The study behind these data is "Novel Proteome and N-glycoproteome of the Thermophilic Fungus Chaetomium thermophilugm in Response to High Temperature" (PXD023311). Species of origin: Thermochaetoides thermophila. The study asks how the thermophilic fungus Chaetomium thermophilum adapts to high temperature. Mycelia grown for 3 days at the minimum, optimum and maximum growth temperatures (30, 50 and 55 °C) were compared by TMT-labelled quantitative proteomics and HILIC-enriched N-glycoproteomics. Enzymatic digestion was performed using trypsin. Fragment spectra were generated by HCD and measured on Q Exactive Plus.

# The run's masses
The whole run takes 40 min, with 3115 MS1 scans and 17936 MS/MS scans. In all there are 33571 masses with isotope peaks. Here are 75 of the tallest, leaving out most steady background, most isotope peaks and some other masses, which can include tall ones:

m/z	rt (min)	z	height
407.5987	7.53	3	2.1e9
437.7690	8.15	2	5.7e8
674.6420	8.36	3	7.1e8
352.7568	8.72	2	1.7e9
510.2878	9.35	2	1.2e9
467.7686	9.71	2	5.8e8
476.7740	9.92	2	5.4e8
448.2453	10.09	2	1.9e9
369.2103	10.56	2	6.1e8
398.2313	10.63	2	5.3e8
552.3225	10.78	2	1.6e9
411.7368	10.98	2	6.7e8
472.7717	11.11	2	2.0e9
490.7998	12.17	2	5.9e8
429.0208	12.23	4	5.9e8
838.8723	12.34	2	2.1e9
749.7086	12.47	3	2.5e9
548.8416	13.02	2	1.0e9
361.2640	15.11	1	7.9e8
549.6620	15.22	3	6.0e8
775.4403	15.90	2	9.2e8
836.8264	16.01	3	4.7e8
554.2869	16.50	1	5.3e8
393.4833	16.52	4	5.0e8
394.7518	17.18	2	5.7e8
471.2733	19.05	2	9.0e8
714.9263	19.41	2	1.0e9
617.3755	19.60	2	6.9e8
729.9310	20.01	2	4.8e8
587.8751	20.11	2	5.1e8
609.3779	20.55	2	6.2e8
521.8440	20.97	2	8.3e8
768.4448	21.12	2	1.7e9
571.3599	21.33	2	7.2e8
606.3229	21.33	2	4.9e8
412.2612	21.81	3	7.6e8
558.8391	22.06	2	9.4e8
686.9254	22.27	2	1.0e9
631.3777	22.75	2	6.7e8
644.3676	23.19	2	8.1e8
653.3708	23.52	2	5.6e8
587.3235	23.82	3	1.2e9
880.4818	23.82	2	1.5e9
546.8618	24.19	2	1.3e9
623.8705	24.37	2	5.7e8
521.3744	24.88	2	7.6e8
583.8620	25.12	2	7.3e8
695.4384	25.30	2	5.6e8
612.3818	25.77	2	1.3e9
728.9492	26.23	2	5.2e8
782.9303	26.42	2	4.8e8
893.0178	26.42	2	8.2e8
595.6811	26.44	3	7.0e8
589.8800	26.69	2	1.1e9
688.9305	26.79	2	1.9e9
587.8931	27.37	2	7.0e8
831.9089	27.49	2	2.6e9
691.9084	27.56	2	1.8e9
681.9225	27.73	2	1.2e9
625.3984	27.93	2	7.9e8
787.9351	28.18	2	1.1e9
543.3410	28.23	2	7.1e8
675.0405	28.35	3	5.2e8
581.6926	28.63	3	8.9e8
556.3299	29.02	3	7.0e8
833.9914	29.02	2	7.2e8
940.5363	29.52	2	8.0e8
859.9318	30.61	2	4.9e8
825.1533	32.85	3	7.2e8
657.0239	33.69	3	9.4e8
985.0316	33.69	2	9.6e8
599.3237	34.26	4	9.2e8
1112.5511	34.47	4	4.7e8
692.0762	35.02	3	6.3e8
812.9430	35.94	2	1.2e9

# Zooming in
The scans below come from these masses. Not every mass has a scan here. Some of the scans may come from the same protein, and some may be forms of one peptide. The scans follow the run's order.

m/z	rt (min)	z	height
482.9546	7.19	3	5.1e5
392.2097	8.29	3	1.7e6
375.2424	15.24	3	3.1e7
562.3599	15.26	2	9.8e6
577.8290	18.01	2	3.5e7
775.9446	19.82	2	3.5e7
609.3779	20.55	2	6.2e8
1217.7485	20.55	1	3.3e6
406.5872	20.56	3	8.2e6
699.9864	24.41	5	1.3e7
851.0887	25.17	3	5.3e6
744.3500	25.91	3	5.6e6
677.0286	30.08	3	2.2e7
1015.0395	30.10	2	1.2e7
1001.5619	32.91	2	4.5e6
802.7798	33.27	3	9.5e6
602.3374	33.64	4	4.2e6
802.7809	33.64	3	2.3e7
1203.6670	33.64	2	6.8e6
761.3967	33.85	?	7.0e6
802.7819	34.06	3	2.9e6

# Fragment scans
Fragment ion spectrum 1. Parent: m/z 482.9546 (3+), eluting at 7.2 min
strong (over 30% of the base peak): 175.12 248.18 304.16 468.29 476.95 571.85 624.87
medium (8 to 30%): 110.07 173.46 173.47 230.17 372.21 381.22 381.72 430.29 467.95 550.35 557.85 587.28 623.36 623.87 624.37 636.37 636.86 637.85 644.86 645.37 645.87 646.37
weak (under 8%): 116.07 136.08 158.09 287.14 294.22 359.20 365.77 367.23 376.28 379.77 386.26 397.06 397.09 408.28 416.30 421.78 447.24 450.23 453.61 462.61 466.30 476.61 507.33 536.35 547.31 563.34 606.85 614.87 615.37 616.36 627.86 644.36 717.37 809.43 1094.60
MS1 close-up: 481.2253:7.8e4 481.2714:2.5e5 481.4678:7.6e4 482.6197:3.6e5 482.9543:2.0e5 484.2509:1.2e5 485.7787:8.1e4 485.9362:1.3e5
Candidates, best first: unidentified

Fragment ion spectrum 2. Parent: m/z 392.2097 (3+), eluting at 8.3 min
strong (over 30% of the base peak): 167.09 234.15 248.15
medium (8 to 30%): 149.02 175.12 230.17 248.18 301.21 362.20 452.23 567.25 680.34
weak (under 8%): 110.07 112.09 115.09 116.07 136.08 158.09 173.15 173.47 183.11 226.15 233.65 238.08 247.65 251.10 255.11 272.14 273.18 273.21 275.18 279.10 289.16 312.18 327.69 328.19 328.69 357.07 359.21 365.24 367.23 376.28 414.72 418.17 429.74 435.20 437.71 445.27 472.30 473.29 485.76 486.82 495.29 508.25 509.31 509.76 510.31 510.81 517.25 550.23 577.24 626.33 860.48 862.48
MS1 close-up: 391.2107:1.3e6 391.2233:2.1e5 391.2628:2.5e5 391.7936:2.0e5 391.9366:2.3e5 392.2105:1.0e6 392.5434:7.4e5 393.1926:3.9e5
Candidates, best first: {"[+229.1629]-AH[+57.0215]IDYNR": 0.90}
From: Phosphoenolpyruvate carboxykinase (ATP) (CTHT_0044390, G0S935, Chaetomium thermophilum)
Fragment annotation:
110.07  imm. H
112.09  imm. R-NH3
136.08  imm. Y
158.09  y1-NH3
175.12  y1
230.17  tag ion
248.15  b2²⁺
251.10  int DY-CO
272.14  y2-NH3
273.21  a1
279.10  int DY
289.16  y2
301.21  b1
362.20  b4²⁺
435.20  y3-NH3
437.71  y6²⁺
452.23  y3
495.29  b2
550.23  y4-NH3
567.25  y4
680.34  y5

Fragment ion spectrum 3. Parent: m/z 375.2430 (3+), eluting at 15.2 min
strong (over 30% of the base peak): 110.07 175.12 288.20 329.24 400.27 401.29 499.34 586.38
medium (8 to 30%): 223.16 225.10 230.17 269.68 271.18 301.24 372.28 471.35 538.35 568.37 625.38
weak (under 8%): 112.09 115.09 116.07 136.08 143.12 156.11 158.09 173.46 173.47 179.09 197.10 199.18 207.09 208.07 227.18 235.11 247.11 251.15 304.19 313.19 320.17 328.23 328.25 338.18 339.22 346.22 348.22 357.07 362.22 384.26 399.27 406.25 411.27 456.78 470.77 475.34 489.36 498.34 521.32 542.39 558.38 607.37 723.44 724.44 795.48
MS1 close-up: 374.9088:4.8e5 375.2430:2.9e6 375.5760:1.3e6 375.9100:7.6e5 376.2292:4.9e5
Candidates, best first: {"[+229.1629]-VAVSHILR": 0.99}
From: G domain-containing protein (CTHT_0071850, G0SFR6, Chaetomium thermophilum)
Fragment annotation:
110.07  imm. H
112.09  imm. R-NH3
158.09  y1-NH3
175.12  y1
197.10  int SH-CO
199.18  int IL-CO
207.09  int SH-H2O
223.16  int HI-CO
225.10  int SH
227.18  int IL
230.17  tag ion
251.15  int HI
269.68  y4²⁺
271.18  y2-NH3
288.20  y2
301.24  a1
304.19  y5-H2O²⁺
313.19  y5²⁺
320.17  int SHI-H2O
329.24  b1
338.18  int SHI
362.22  b5²⁺
372.28  a2
384.26  y3-NH3
400.27  b2
401.29  y3
471.35  a3
499.34  b3
521.32  y4-NH3
538.35  y4
558.38  a4
568.37  b4-H2O
586.38  b4
607.37  y5-H2O
625.38  y5
723.44  b5
724.44  y6
795.48  y7

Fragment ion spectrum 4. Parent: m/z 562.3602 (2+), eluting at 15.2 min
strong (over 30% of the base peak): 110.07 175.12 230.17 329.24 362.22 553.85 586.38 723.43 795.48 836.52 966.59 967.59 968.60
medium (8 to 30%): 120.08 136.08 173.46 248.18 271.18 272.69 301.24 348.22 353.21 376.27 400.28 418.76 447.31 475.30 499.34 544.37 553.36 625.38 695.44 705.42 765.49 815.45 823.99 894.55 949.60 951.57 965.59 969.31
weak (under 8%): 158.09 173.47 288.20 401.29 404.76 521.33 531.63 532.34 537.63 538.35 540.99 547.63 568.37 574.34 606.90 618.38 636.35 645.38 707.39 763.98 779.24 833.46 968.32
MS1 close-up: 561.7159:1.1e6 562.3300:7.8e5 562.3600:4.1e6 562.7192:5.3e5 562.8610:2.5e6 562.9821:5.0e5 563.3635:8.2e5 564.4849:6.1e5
The same neutral mass as scan 3, in a different charge state and at about the same time. The peaks in common include scan 3's b5, b5²⁺, y1, y2, y3, y4, y5 and y7.
Candidates, best first: {"[+229.1629]-VAVSHILR": 0.99}
From: G domain-containing protein (CTHT_0071850, G0SFR6, Chaetomium thermophilum)
Fragment annotation:
110.07  imm. H
158.09  y1-NH3
175.12  y1
230.17  tag ion
271.18  y2-NH3
288.20  y2
301.24  a1
329.24  b1
353.21  b5-H2O²⁺
362.22  b5²⁺
400.28  b2
401.29  y3
418.76  b6²⁺
475.30  b7²⁺
499.34  b3
538.35  y4
553.36  precursor-H2O²⁺
553.85  precursor-NH3²⁺
568.37  b4-H2O
586.38  b4
625.38  y5
695.44  a5
705.42  b5-H2O
723.43  b5
795.48  y7
836.52  b6
949.60  b7

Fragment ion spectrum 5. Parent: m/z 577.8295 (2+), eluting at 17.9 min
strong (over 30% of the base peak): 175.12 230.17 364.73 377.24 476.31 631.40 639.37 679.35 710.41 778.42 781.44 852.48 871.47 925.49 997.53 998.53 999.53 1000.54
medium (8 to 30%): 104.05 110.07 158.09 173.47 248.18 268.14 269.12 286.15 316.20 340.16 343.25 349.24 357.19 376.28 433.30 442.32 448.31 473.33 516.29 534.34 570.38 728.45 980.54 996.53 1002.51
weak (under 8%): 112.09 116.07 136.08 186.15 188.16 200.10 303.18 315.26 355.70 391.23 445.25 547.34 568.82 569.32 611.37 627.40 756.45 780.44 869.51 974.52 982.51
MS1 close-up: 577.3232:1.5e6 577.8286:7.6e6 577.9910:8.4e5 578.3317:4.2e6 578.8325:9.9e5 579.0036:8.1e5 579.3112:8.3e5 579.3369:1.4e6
Candidates, best first: {"[+229.1629]-FVYAAAQR": 0.99}
From: G domain-containing protein (CTHT_0071850, G0SFR6, Chaetomium thermophilum)
Fragment annotation:
112.09  imm. R-NH3
136.08  imm. Y
158.09  y1-NH3
175.12  y1
230.17  tag ion
286.15  y2-NH3
303.18  y2
349.24  a1
357.19  y3-NH3
377.24  b1
445.25  y4
448.31  a2
476.31  b2
516.29  y5
568.82  precursor-H2O²⁺
569.32  precursor-H2O²⁺ iso1
611.37  a3
639.37  b3
679.35  y6
710.41  b4
778.42  y7
781.44  b5
852.48  b6
980.54  b7
Further peaks fit a co-eluting peptide: [+229.1629]-IVQGEDMPPTGK[+229.1629] (3+), giving y1 376.28, y2 433.30, b2 442.32, y3 534.34, b3 570.38, b4 627.40, y4 631.40, y5 728.45, b5 756.45, b6 871.47, y7 974.52, b7 1002.51

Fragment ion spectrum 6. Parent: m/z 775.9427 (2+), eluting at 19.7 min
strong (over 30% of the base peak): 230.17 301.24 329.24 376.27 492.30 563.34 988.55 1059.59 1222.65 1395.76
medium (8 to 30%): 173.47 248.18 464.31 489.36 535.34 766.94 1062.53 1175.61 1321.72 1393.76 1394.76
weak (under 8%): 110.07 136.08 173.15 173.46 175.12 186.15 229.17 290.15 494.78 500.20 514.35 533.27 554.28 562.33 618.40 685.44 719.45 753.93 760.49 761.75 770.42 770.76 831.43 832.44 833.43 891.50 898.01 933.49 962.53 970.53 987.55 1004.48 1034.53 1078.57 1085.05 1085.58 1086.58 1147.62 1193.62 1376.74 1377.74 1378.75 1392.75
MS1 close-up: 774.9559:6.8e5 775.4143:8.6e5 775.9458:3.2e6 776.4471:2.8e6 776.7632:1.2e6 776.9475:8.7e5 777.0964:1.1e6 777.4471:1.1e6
Candidates, best first: {"[+229.1629]-VYAPDGTEIK[+229.1629]": 0.99}
From: 1,3-beta-glucanosyltransferase (CTHT_0015980, G0S249, Chaetomium thermophilum)
Fragment annotation:
136.08  imm. Y
230.17  tag ion
301.24  a1
329.24  b1
376.27  y1
464.31  a2
489.36  y2
492.30  b2
494.78  y7²⁺
500.20  int PDGTE
535.34  a3
563.34  b3
618.40  y3
719.45  y4
766.94  precursor-H2O²⁺
832.44  b6
891.50  y6
933.49  b7
970.53  y7-H2O
988.55  y7
1034.53  a8
1059.59  y8
1062.53  b8
1147.62  a9
1175.61  b9
1222.65  y9

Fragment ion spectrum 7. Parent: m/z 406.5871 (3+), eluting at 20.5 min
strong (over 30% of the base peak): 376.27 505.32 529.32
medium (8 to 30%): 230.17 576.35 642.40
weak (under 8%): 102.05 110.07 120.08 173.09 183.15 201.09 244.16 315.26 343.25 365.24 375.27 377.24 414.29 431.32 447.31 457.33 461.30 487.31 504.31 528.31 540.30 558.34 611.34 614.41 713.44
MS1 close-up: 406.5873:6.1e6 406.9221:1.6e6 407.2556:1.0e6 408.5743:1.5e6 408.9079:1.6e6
Candidates, best first: {"[+229.1629]-LADIAEK[+229.1629]": 0.98}
From: aldehyde dehydrogenase (NAD(+)) (CTHT_0006570, G0RYG1, Chaetomium thermophilum)
Fragment annotation:
102.05  imm. E
173.09  int AE-CO
201.09  int AE
230.17  tag ion
244.16  y2-H2O²⁺
315.26  a1
343.25  b1
376.27  y1
414.29  b2
487.31  y2-H2O
505.32  y2
529.32  b3
558.34  y3-H2O
576.35  y3
614.41  a4
642.40  b4
713.44  b5

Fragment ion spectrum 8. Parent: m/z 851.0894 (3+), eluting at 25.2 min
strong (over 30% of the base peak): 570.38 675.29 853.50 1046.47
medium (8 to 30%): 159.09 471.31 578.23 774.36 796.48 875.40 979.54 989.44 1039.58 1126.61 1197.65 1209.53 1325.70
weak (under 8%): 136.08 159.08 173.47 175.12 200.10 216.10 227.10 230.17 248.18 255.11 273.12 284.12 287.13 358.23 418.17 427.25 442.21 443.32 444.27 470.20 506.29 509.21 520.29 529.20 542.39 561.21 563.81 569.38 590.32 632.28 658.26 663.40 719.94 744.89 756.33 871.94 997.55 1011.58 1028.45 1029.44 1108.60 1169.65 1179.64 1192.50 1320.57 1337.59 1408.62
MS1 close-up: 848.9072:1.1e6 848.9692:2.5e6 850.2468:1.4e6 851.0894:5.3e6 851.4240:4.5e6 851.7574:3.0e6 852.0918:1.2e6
Candidates, best first: not identified

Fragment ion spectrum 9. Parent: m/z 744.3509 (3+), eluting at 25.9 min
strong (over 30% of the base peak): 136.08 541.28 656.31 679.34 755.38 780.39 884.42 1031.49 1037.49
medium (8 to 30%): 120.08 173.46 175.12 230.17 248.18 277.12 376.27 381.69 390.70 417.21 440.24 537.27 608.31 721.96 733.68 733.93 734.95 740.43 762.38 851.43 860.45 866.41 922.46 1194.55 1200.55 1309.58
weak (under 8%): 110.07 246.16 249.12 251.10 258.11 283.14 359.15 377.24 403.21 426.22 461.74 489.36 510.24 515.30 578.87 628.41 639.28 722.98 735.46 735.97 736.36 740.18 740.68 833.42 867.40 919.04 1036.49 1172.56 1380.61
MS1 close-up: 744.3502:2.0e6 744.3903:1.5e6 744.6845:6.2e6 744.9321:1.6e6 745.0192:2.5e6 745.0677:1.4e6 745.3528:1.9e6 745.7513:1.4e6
Candidates, best first: {"[+229.1629]-FC[+57.0215]AATAADYFEVDTGHAR": 0.99}
From: G domain-containing protein (CTHT_0071850, G0SFR6, Chaetomium thermophilum)
Fragment annotation:
110.07  imm. H
120.08  imm. F
136.08  imm. Y
175.12  y1
230.17  tag ion
246.16  y2
249.12  int FE-CO
258.11  int AAD
277.12  int FE
359.15  int TAAD
377.24  b1
440.24  y4
537.27  b2
541.28  y5
608.31  b3
639.28  y6-NH3
656.31  y6
679.34  b4
755.38  y7
762.38  b5-H2O
780.39  b5
833.42  b6-H2O
851.43  b6
866.41  y8-H2O
867.40  y8-NH3
884.42  y8
922.46  b7
1031.49  y9
1037.49  b8
1172.56  a9
1194.55  y10
1200.55  b9
1309.58  y11
1380.61  y12

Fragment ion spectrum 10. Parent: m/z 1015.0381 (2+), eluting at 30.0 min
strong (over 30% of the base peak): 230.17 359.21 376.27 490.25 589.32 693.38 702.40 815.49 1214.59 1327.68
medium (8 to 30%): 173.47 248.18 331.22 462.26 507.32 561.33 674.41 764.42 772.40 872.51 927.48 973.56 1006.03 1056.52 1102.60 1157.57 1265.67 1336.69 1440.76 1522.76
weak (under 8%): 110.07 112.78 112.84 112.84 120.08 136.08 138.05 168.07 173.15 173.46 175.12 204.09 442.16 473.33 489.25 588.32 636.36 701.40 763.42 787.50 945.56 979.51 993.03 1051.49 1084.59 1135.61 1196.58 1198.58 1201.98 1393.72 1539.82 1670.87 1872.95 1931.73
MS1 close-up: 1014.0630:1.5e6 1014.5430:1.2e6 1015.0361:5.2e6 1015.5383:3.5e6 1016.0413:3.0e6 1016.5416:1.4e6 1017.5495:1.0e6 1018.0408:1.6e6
Candidates, best first: {"[+229.1629]-EMVILGTEYAGEMK[+229.1629]": 0.99}
From: Phosphoenolpyruvate carboxykinase (ATP) (CTHT_0044390, G0S935, Chaetomium thermophilum)
Fragment annotation:
136.08  imm. Y
230.17  tag ion
331.22  a1
359.21  b1
376.27  y1
462.26  a2
490.25  b2
507.32  y2
561.33  a3
589.32  b3
636.36  y3
674.41  a4
693.38  y4
702.40  b4
764.42  y5
787.50  a5
815.49  b5
872.51  b6
927.48  y6
945.56  a7
973.56  b7
1006.03  precursor-H2O²⁺
1056.52  y7
1084.59  b8-H2O
1102.60  b8
1157.57  y8
1196.58  y9-H2O
1214.59  y9
1265.67  b9
1327.68  y10
1336.69  b10
1393.72  b11
1440.76  y11
1522.76  b12
1539.82  y12
1670.87  y13

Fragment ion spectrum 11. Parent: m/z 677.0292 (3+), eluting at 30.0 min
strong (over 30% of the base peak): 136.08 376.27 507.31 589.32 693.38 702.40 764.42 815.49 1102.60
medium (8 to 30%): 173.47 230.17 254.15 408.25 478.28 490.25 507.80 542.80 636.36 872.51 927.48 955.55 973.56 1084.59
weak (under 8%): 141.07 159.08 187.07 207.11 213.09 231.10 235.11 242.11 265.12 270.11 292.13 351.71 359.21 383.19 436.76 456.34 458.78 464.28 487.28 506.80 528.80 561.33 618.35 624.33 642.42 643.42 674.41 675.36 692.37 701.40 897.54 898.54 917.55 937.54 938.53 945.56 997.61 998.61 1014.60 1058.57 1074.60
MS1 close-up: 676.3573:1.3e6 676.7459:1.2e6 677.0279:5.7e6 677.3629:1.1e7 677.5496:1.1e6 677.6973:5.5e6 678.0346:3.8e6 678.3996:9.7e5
The same neutral mass as scan 10, in a different charge state and at about the same time. Shared peaks include that scan's b7, b8, y1, y2, y3, y4, y5 and y6.
Candidates, best first: {"[+229.1629]-EMVILGTEYAGEMK[+229.1629]": 0.99}
From: Phosphoenolpyruvate carboxykinase (ATP) (CTHT_0044390, G0S935, Chaetomium thermophilum)
Fragment annotation:
136.08  imm. Y
141.07  int GT-H2O
159.08  int GT
187.07  int GE
207.11  int YA-CO
213.09  int TE-H2O
230.17  tag ion
231.10  int TE
235.11  int YA
292.13  int YAG
359.21  b1
376.27  y1
490.25  b2
507.31  y2
561.33  a3
589.32  b3
618.35  y3-H2O
636.36  y3
674.41  a4
675.36  y4-H2O
693.38  y4
702.40  b4
764.42  y5
815.49  b5
872.51  b6
927.48  y6
945.56  a7
955.55  b7-H2O
973.56  b7
1074.60  a8
1084.59  b8-H2O
1102.60  b8

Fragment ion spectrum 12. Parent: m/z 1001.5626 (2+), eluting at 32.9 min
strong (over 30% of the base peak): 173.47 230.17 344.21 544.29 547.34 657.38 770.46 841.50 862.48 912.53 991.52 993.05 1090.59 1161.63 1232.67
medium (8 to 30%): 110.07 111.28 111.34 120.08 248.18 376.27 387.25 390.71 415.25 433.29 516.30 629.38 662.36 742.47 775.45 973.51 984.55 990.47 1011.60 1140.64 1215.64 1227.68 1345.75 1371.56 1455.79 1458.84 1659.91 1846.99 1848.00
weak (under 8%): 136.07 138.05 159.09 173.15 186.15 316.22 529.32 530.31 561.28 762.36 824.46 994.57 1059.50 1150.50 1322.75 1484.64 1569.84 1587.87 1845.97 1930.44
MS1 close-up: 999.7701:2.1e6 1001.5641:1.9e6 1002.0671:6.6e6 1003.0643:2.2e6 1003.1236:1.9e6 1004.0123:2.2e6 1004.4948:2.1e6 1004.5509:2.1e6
Candidates, best first: {"[+229.1629]-NAELLAAVESLDNGK[+229.1629]": 0.99}
From: aldehyde dehydrogenase (NAD(+)) (CTHT_0006570, G0RYG1, Chaetomium thermophilum)
Fragment annotation:
230.17  tag ion
316.22  a1
344.21  b1
376.27  y1
387.25  a2
415.25  b2
433.29  y2
516.30  a3
530.31  y3-NH3
544.29  b3
547.34  y3
629.38  a4
657.38  b4
662.36  y4
742.47  a5
770.46  b5
775.45  y5
824.46  b6-NH3
841.50  b6
862.48  y6
912.53  b7
973.51  y7-H2O
991.52  y7
993.05  precursor-NH3²⁺
994.57  b8-NH3
1011.60  b8
1090.59  y8
1140.64  b9
1161.63  y9
1215.64  y10-NH3
1227.68  b10
1232.67  y10
1322.75  b11-H2O
1345.75  y11
1455.79  b12
1458.84  y12
1569.84  b13
1587.87  y13

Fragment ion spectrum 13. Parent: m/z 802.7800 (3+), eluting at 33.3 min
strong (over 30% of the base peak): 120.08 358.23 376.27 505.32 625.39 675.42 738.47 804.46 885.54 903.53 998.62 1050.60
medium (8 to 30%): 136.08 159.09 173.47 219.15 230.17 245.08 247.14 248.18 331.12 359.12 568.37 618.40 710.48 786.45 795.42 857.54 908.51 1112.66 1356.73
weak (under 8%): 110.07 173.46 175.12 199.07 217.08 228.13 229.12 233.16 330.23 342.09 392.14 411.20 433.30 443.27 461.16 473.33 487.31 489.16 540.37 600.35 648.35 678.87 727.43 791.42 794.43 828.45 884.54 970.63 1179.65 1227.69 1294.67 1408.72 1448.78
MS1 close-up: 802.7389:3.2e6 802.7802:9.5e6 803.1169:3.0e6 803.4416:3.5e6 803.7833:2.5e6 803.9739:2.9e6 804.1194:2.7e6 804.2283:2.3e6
Candidates, best first: {"[+229.1629]-QPIGLFINN[+0.9840]EFVEGIEK[+229.1629]": 0.98}
From: aldehyde dehydrogenase (NAD(+)) (CTHT_0006570, G0RYG1, Chaetomium thermophilum)
Fragment annotation:
120.08  imm. F
217.08  int N[+0.9840]E-CO
219.15  int FV-CO
228.13  int IN
229.12  int VE
230.17  tag ion
245.08  int N[+0.9840]E
247.14  int FV
330.23  a1
358.23  b1
359.12  int NN[+0.9840]E
376.27  y1
392.14  int N[+0.9840]EF
487.31  y2-H2O
505.32  y2
540.37  a3
568.37  b3
618.40  y3
625.39  b4
675.42  y4
710.48  a5
738.47  b5
786.45  y5-H2O
804.46  y5
857.54  a6
885.54  b6
903.53  y6
970.63  a7
998.62  b7
1050.60  y7
1112.66  b8
1179.65  y8
1227.69  b9
1294.67  y9
1356.73  b10
1408.72  y10

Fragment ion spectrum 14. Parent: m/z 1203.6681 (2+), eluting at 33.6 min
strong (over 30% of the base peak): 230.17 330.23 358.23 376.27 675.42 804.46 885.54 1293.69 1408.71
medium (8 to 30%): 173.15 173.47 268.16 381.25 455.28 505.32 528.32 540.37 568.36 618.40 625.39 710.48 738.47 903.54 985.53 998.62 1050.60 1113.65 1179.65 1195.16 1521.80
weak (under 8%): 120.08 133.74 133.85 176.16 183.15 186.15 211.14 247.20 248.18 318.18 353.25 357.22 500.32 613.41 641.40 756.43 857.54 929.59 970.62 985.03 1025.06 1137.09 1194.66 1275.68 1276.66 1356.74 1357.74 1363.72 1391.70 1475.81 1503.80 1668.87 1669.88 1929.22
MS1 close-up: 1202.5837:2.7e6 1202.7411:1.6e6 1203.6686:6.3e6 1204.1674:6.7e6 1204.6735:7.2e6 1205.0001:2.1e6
The same neutral mass as scan 13, in a different charge state and at about the same time. A modification may sit on another residue here, which would move the fragments between the two sites. Recurring here: that scan's y2, y3, y4, y5, y6, y7, y8 and y10.
Candidates, best first: {"[+229.1629]-QPIGLFIN[+0.9840]NEFVEGIEK[+229.1629]": 0.99}
From: aldehyde dehydrogenase (NAD(+)) (CTHT_0006570, G0RYG1, Chaetomium thermophilum)
Fragment annotation:
120.08  imm. F
183.15  int PI-CO
211.14  int PI
230.17  tag ion
268.16  int PIG
318.18  int GLF
330.23  a1
358.23  b1
376.27  y1
381.25  int PIGL
455.28  b2
505.32  y2
528.32  int PIGLF
540.37  a3
568.36  b3
618.40  y3
625.39  b4
641.40  int PIGLFI
675.42  y4
710.48  a5
738.47  b5
804.46  y5
857.54  a6
885.54  b6
903.54  y6
970.62  a7
998.62  b7
1025.06  y16²⁺
1050.60  y7
1113.65  b8
1179.65  y8
1194.66  precursor-H2O²⁺
1195.16  precursor-NH3²⁺
1275.68  y9-H2O
1276.66  y9-NH3
1293.69  y9
1356.74  b10
1357.74  b10 iso1
1391.70  y10-NH3
1408.71  y10
1475.81  a11
1503.80  b11
1521.80  y11
1668.87  y12
1669.88  y12 iso1

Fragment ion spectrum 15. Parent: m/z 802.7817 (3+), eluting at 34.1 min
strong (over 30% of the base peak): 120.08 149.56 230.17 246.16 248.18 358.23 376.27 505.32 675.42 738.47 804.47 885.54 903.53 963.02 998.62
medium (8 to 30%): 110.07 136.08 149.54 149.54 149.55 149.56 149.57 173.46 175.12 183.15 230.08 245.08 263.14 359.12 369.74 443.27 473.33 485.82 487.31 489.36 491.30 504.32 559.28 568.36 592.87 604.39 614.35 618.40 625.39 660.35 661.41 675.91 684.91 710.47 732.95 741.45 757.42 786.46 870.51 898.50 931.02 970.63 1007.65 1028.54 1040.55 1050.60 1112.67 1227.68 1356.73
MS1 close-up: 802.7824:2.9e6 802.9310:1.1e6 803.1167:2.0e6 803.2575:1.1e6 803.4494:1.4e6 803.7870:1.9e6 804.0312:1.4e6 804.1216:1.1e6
The same neutral mass as scan 14, in a different charge state and at about the same time. A modification may sit on another residue here, which would move the fragments between the two sites. Recurring here: scan 14's b10, y1, y2, y3, y4, y5, y6 and y7.
Candidates, best first: {"[+229.1629]-QPIGLFINN[+0.9840]EFVEGIEK[+229.1629]": 0.95}
From: aldehyde dehydrogenase (NAD(+)) (CTHT_0006570, G0RYG1, Chaetomium thermophilum)
Fragment annotation:
120.08  imm. F
230.08  int NN[+0.9840]
230.17  tag ion
245.08  int N[+0.9840]E
358.23  b1
359.12  int NN[+0.9840]E
376.27  y1
487.31  y2-H2O
505.32  y2
568.36  b3
618.40  y3
625.39  b4
675.42  y4
710.47  a5
738.47  b5
786.46  y5-H2O
804.47  y5
885.54  b6
903.53  y6
970.63  a7
998.62  b7
1050.60  y7
1112.67  b8
1227.68  b9
1356.73  b10

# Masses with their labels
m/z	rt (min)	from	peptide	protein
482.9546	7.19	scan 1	unassigned	-
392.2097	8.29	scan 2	[+229.1629]-AH[+57.0215]IDYNR	Phosphoenolpyruvate carboxykinase (ATP) (G0S935)
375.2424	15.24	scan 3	[+229.1629]-VAVSHILR	G domain-containing protein (G0SFR6)
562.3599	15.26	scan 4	[+229.1629]-VAVSHILR	G domain-containing protein (G0SFR6)
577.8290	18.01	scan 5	[+229.1629]-FVYAAAQR	G domain-containing protein (G0SFR6)
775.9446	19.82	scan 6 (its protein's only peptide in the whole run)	[+229.1629]-VYAPDGTEIK[+229.1629]	1,3-beta-glucanosyltransferase (G0S249) (rests on one peptide)
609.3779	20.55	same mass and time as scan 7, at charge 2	[+229.1629]-LADIAEK[+229.1629]	aldehyde dehydrogenase (NAD(+)) (G0RYG1)
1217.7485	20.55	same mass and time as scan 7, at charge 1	[+229.1629]-LADIAEK[+229.1629]	aldehyde dehydrogenase (NAD(+)) (G0RYG1)
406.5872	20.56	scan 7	[+229.1629]-LADIAEK[+229.1629]	aldehyde dehydrogenase (NAD(+)) (G0RYG1)
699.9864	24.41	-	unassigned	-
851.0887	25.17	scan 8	unassigned	-
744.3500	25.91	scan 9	[+229.1629]-FC[+57.0215]AATAADYFEVDTGHAR	G domain-containing protein (G0SFR6)
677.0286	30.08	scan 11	[+229.1629]-EMVILGTEYAGEMK[+229.1629]	Phosphoenolpyruvate carboxykinase (ATP) (G0S935)
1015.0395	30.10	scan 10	[+229.1629]-EMVILGTEYAGEMK[+229.1629]	Phosphoenolpyruvate carboxykinase (ATP) (G0S935)
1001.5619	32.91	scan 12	[+229.1629]-NAELLAAVESLDNGK[+229.1629]	aldehyde dehydrogenase (NAD(+)) (G0RYG1)
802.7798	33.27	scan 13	[+229.1629]-QPIGLFINN[+0.9840]EFVEGIEK[+229.1629]	aldehyde dehydrogenase (NAD(+)) (G0RYG1)
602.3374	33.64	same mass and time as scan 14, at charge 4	[+229.1629]-QPIGLFIN[+0.9840]NEFVEGIEK[+229.1629]	aldehyde dehydrogenase (NAD(+)) (G0RYG1)
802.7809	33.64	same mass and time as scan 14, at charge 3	[+229.1629]-QPIGLFIN[+0.9840]NEFVEGIEK[+229.1629]	aldehyde dehydrogenase (NAD(+)) (G0RYG1)
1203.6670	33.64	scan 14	[+229.1629]-QPIGLFIN[+0.9840]NEFVEGIEK[+229.1629]	aldehyde dehydrogenase (NAD(+)) (G0RYG1)
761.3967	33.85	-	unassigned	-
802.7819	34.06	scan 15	[+229.1629]-QPIGLFINN[+0.9840]EFVEGIEK[+229.1629]	aldehyde dehydrogenase (NAD(+)) (G0RYG1)

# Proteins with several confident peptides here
- Scans 2, 10 and 11: 2 peptides of Phosphoenolpyruvate carboxykinase (ATP) (CTHT_0044390, G0S935, Chaetomium thermophilum). These scans cover residues 71-77 and 246-259 of its 594 residues.
- Scans 3, 4, 5 and 9: 3 peptides of G domain-containing protein (CTHT_0071850, G0SFR6, Chaetomium thermophilum). These scans cover residues 180-187, 245-252 and 261-278 of its 521 residues.
- Scans 7, 12, 13, 14 and 15: 3 peptides of aldehyde dehydrogenase (NAD(+)) (CTHT_0006570, G0RYG1, Chaetomium thermophilum). These scans cover residues 111-127 and 182-203 of its 590 residues.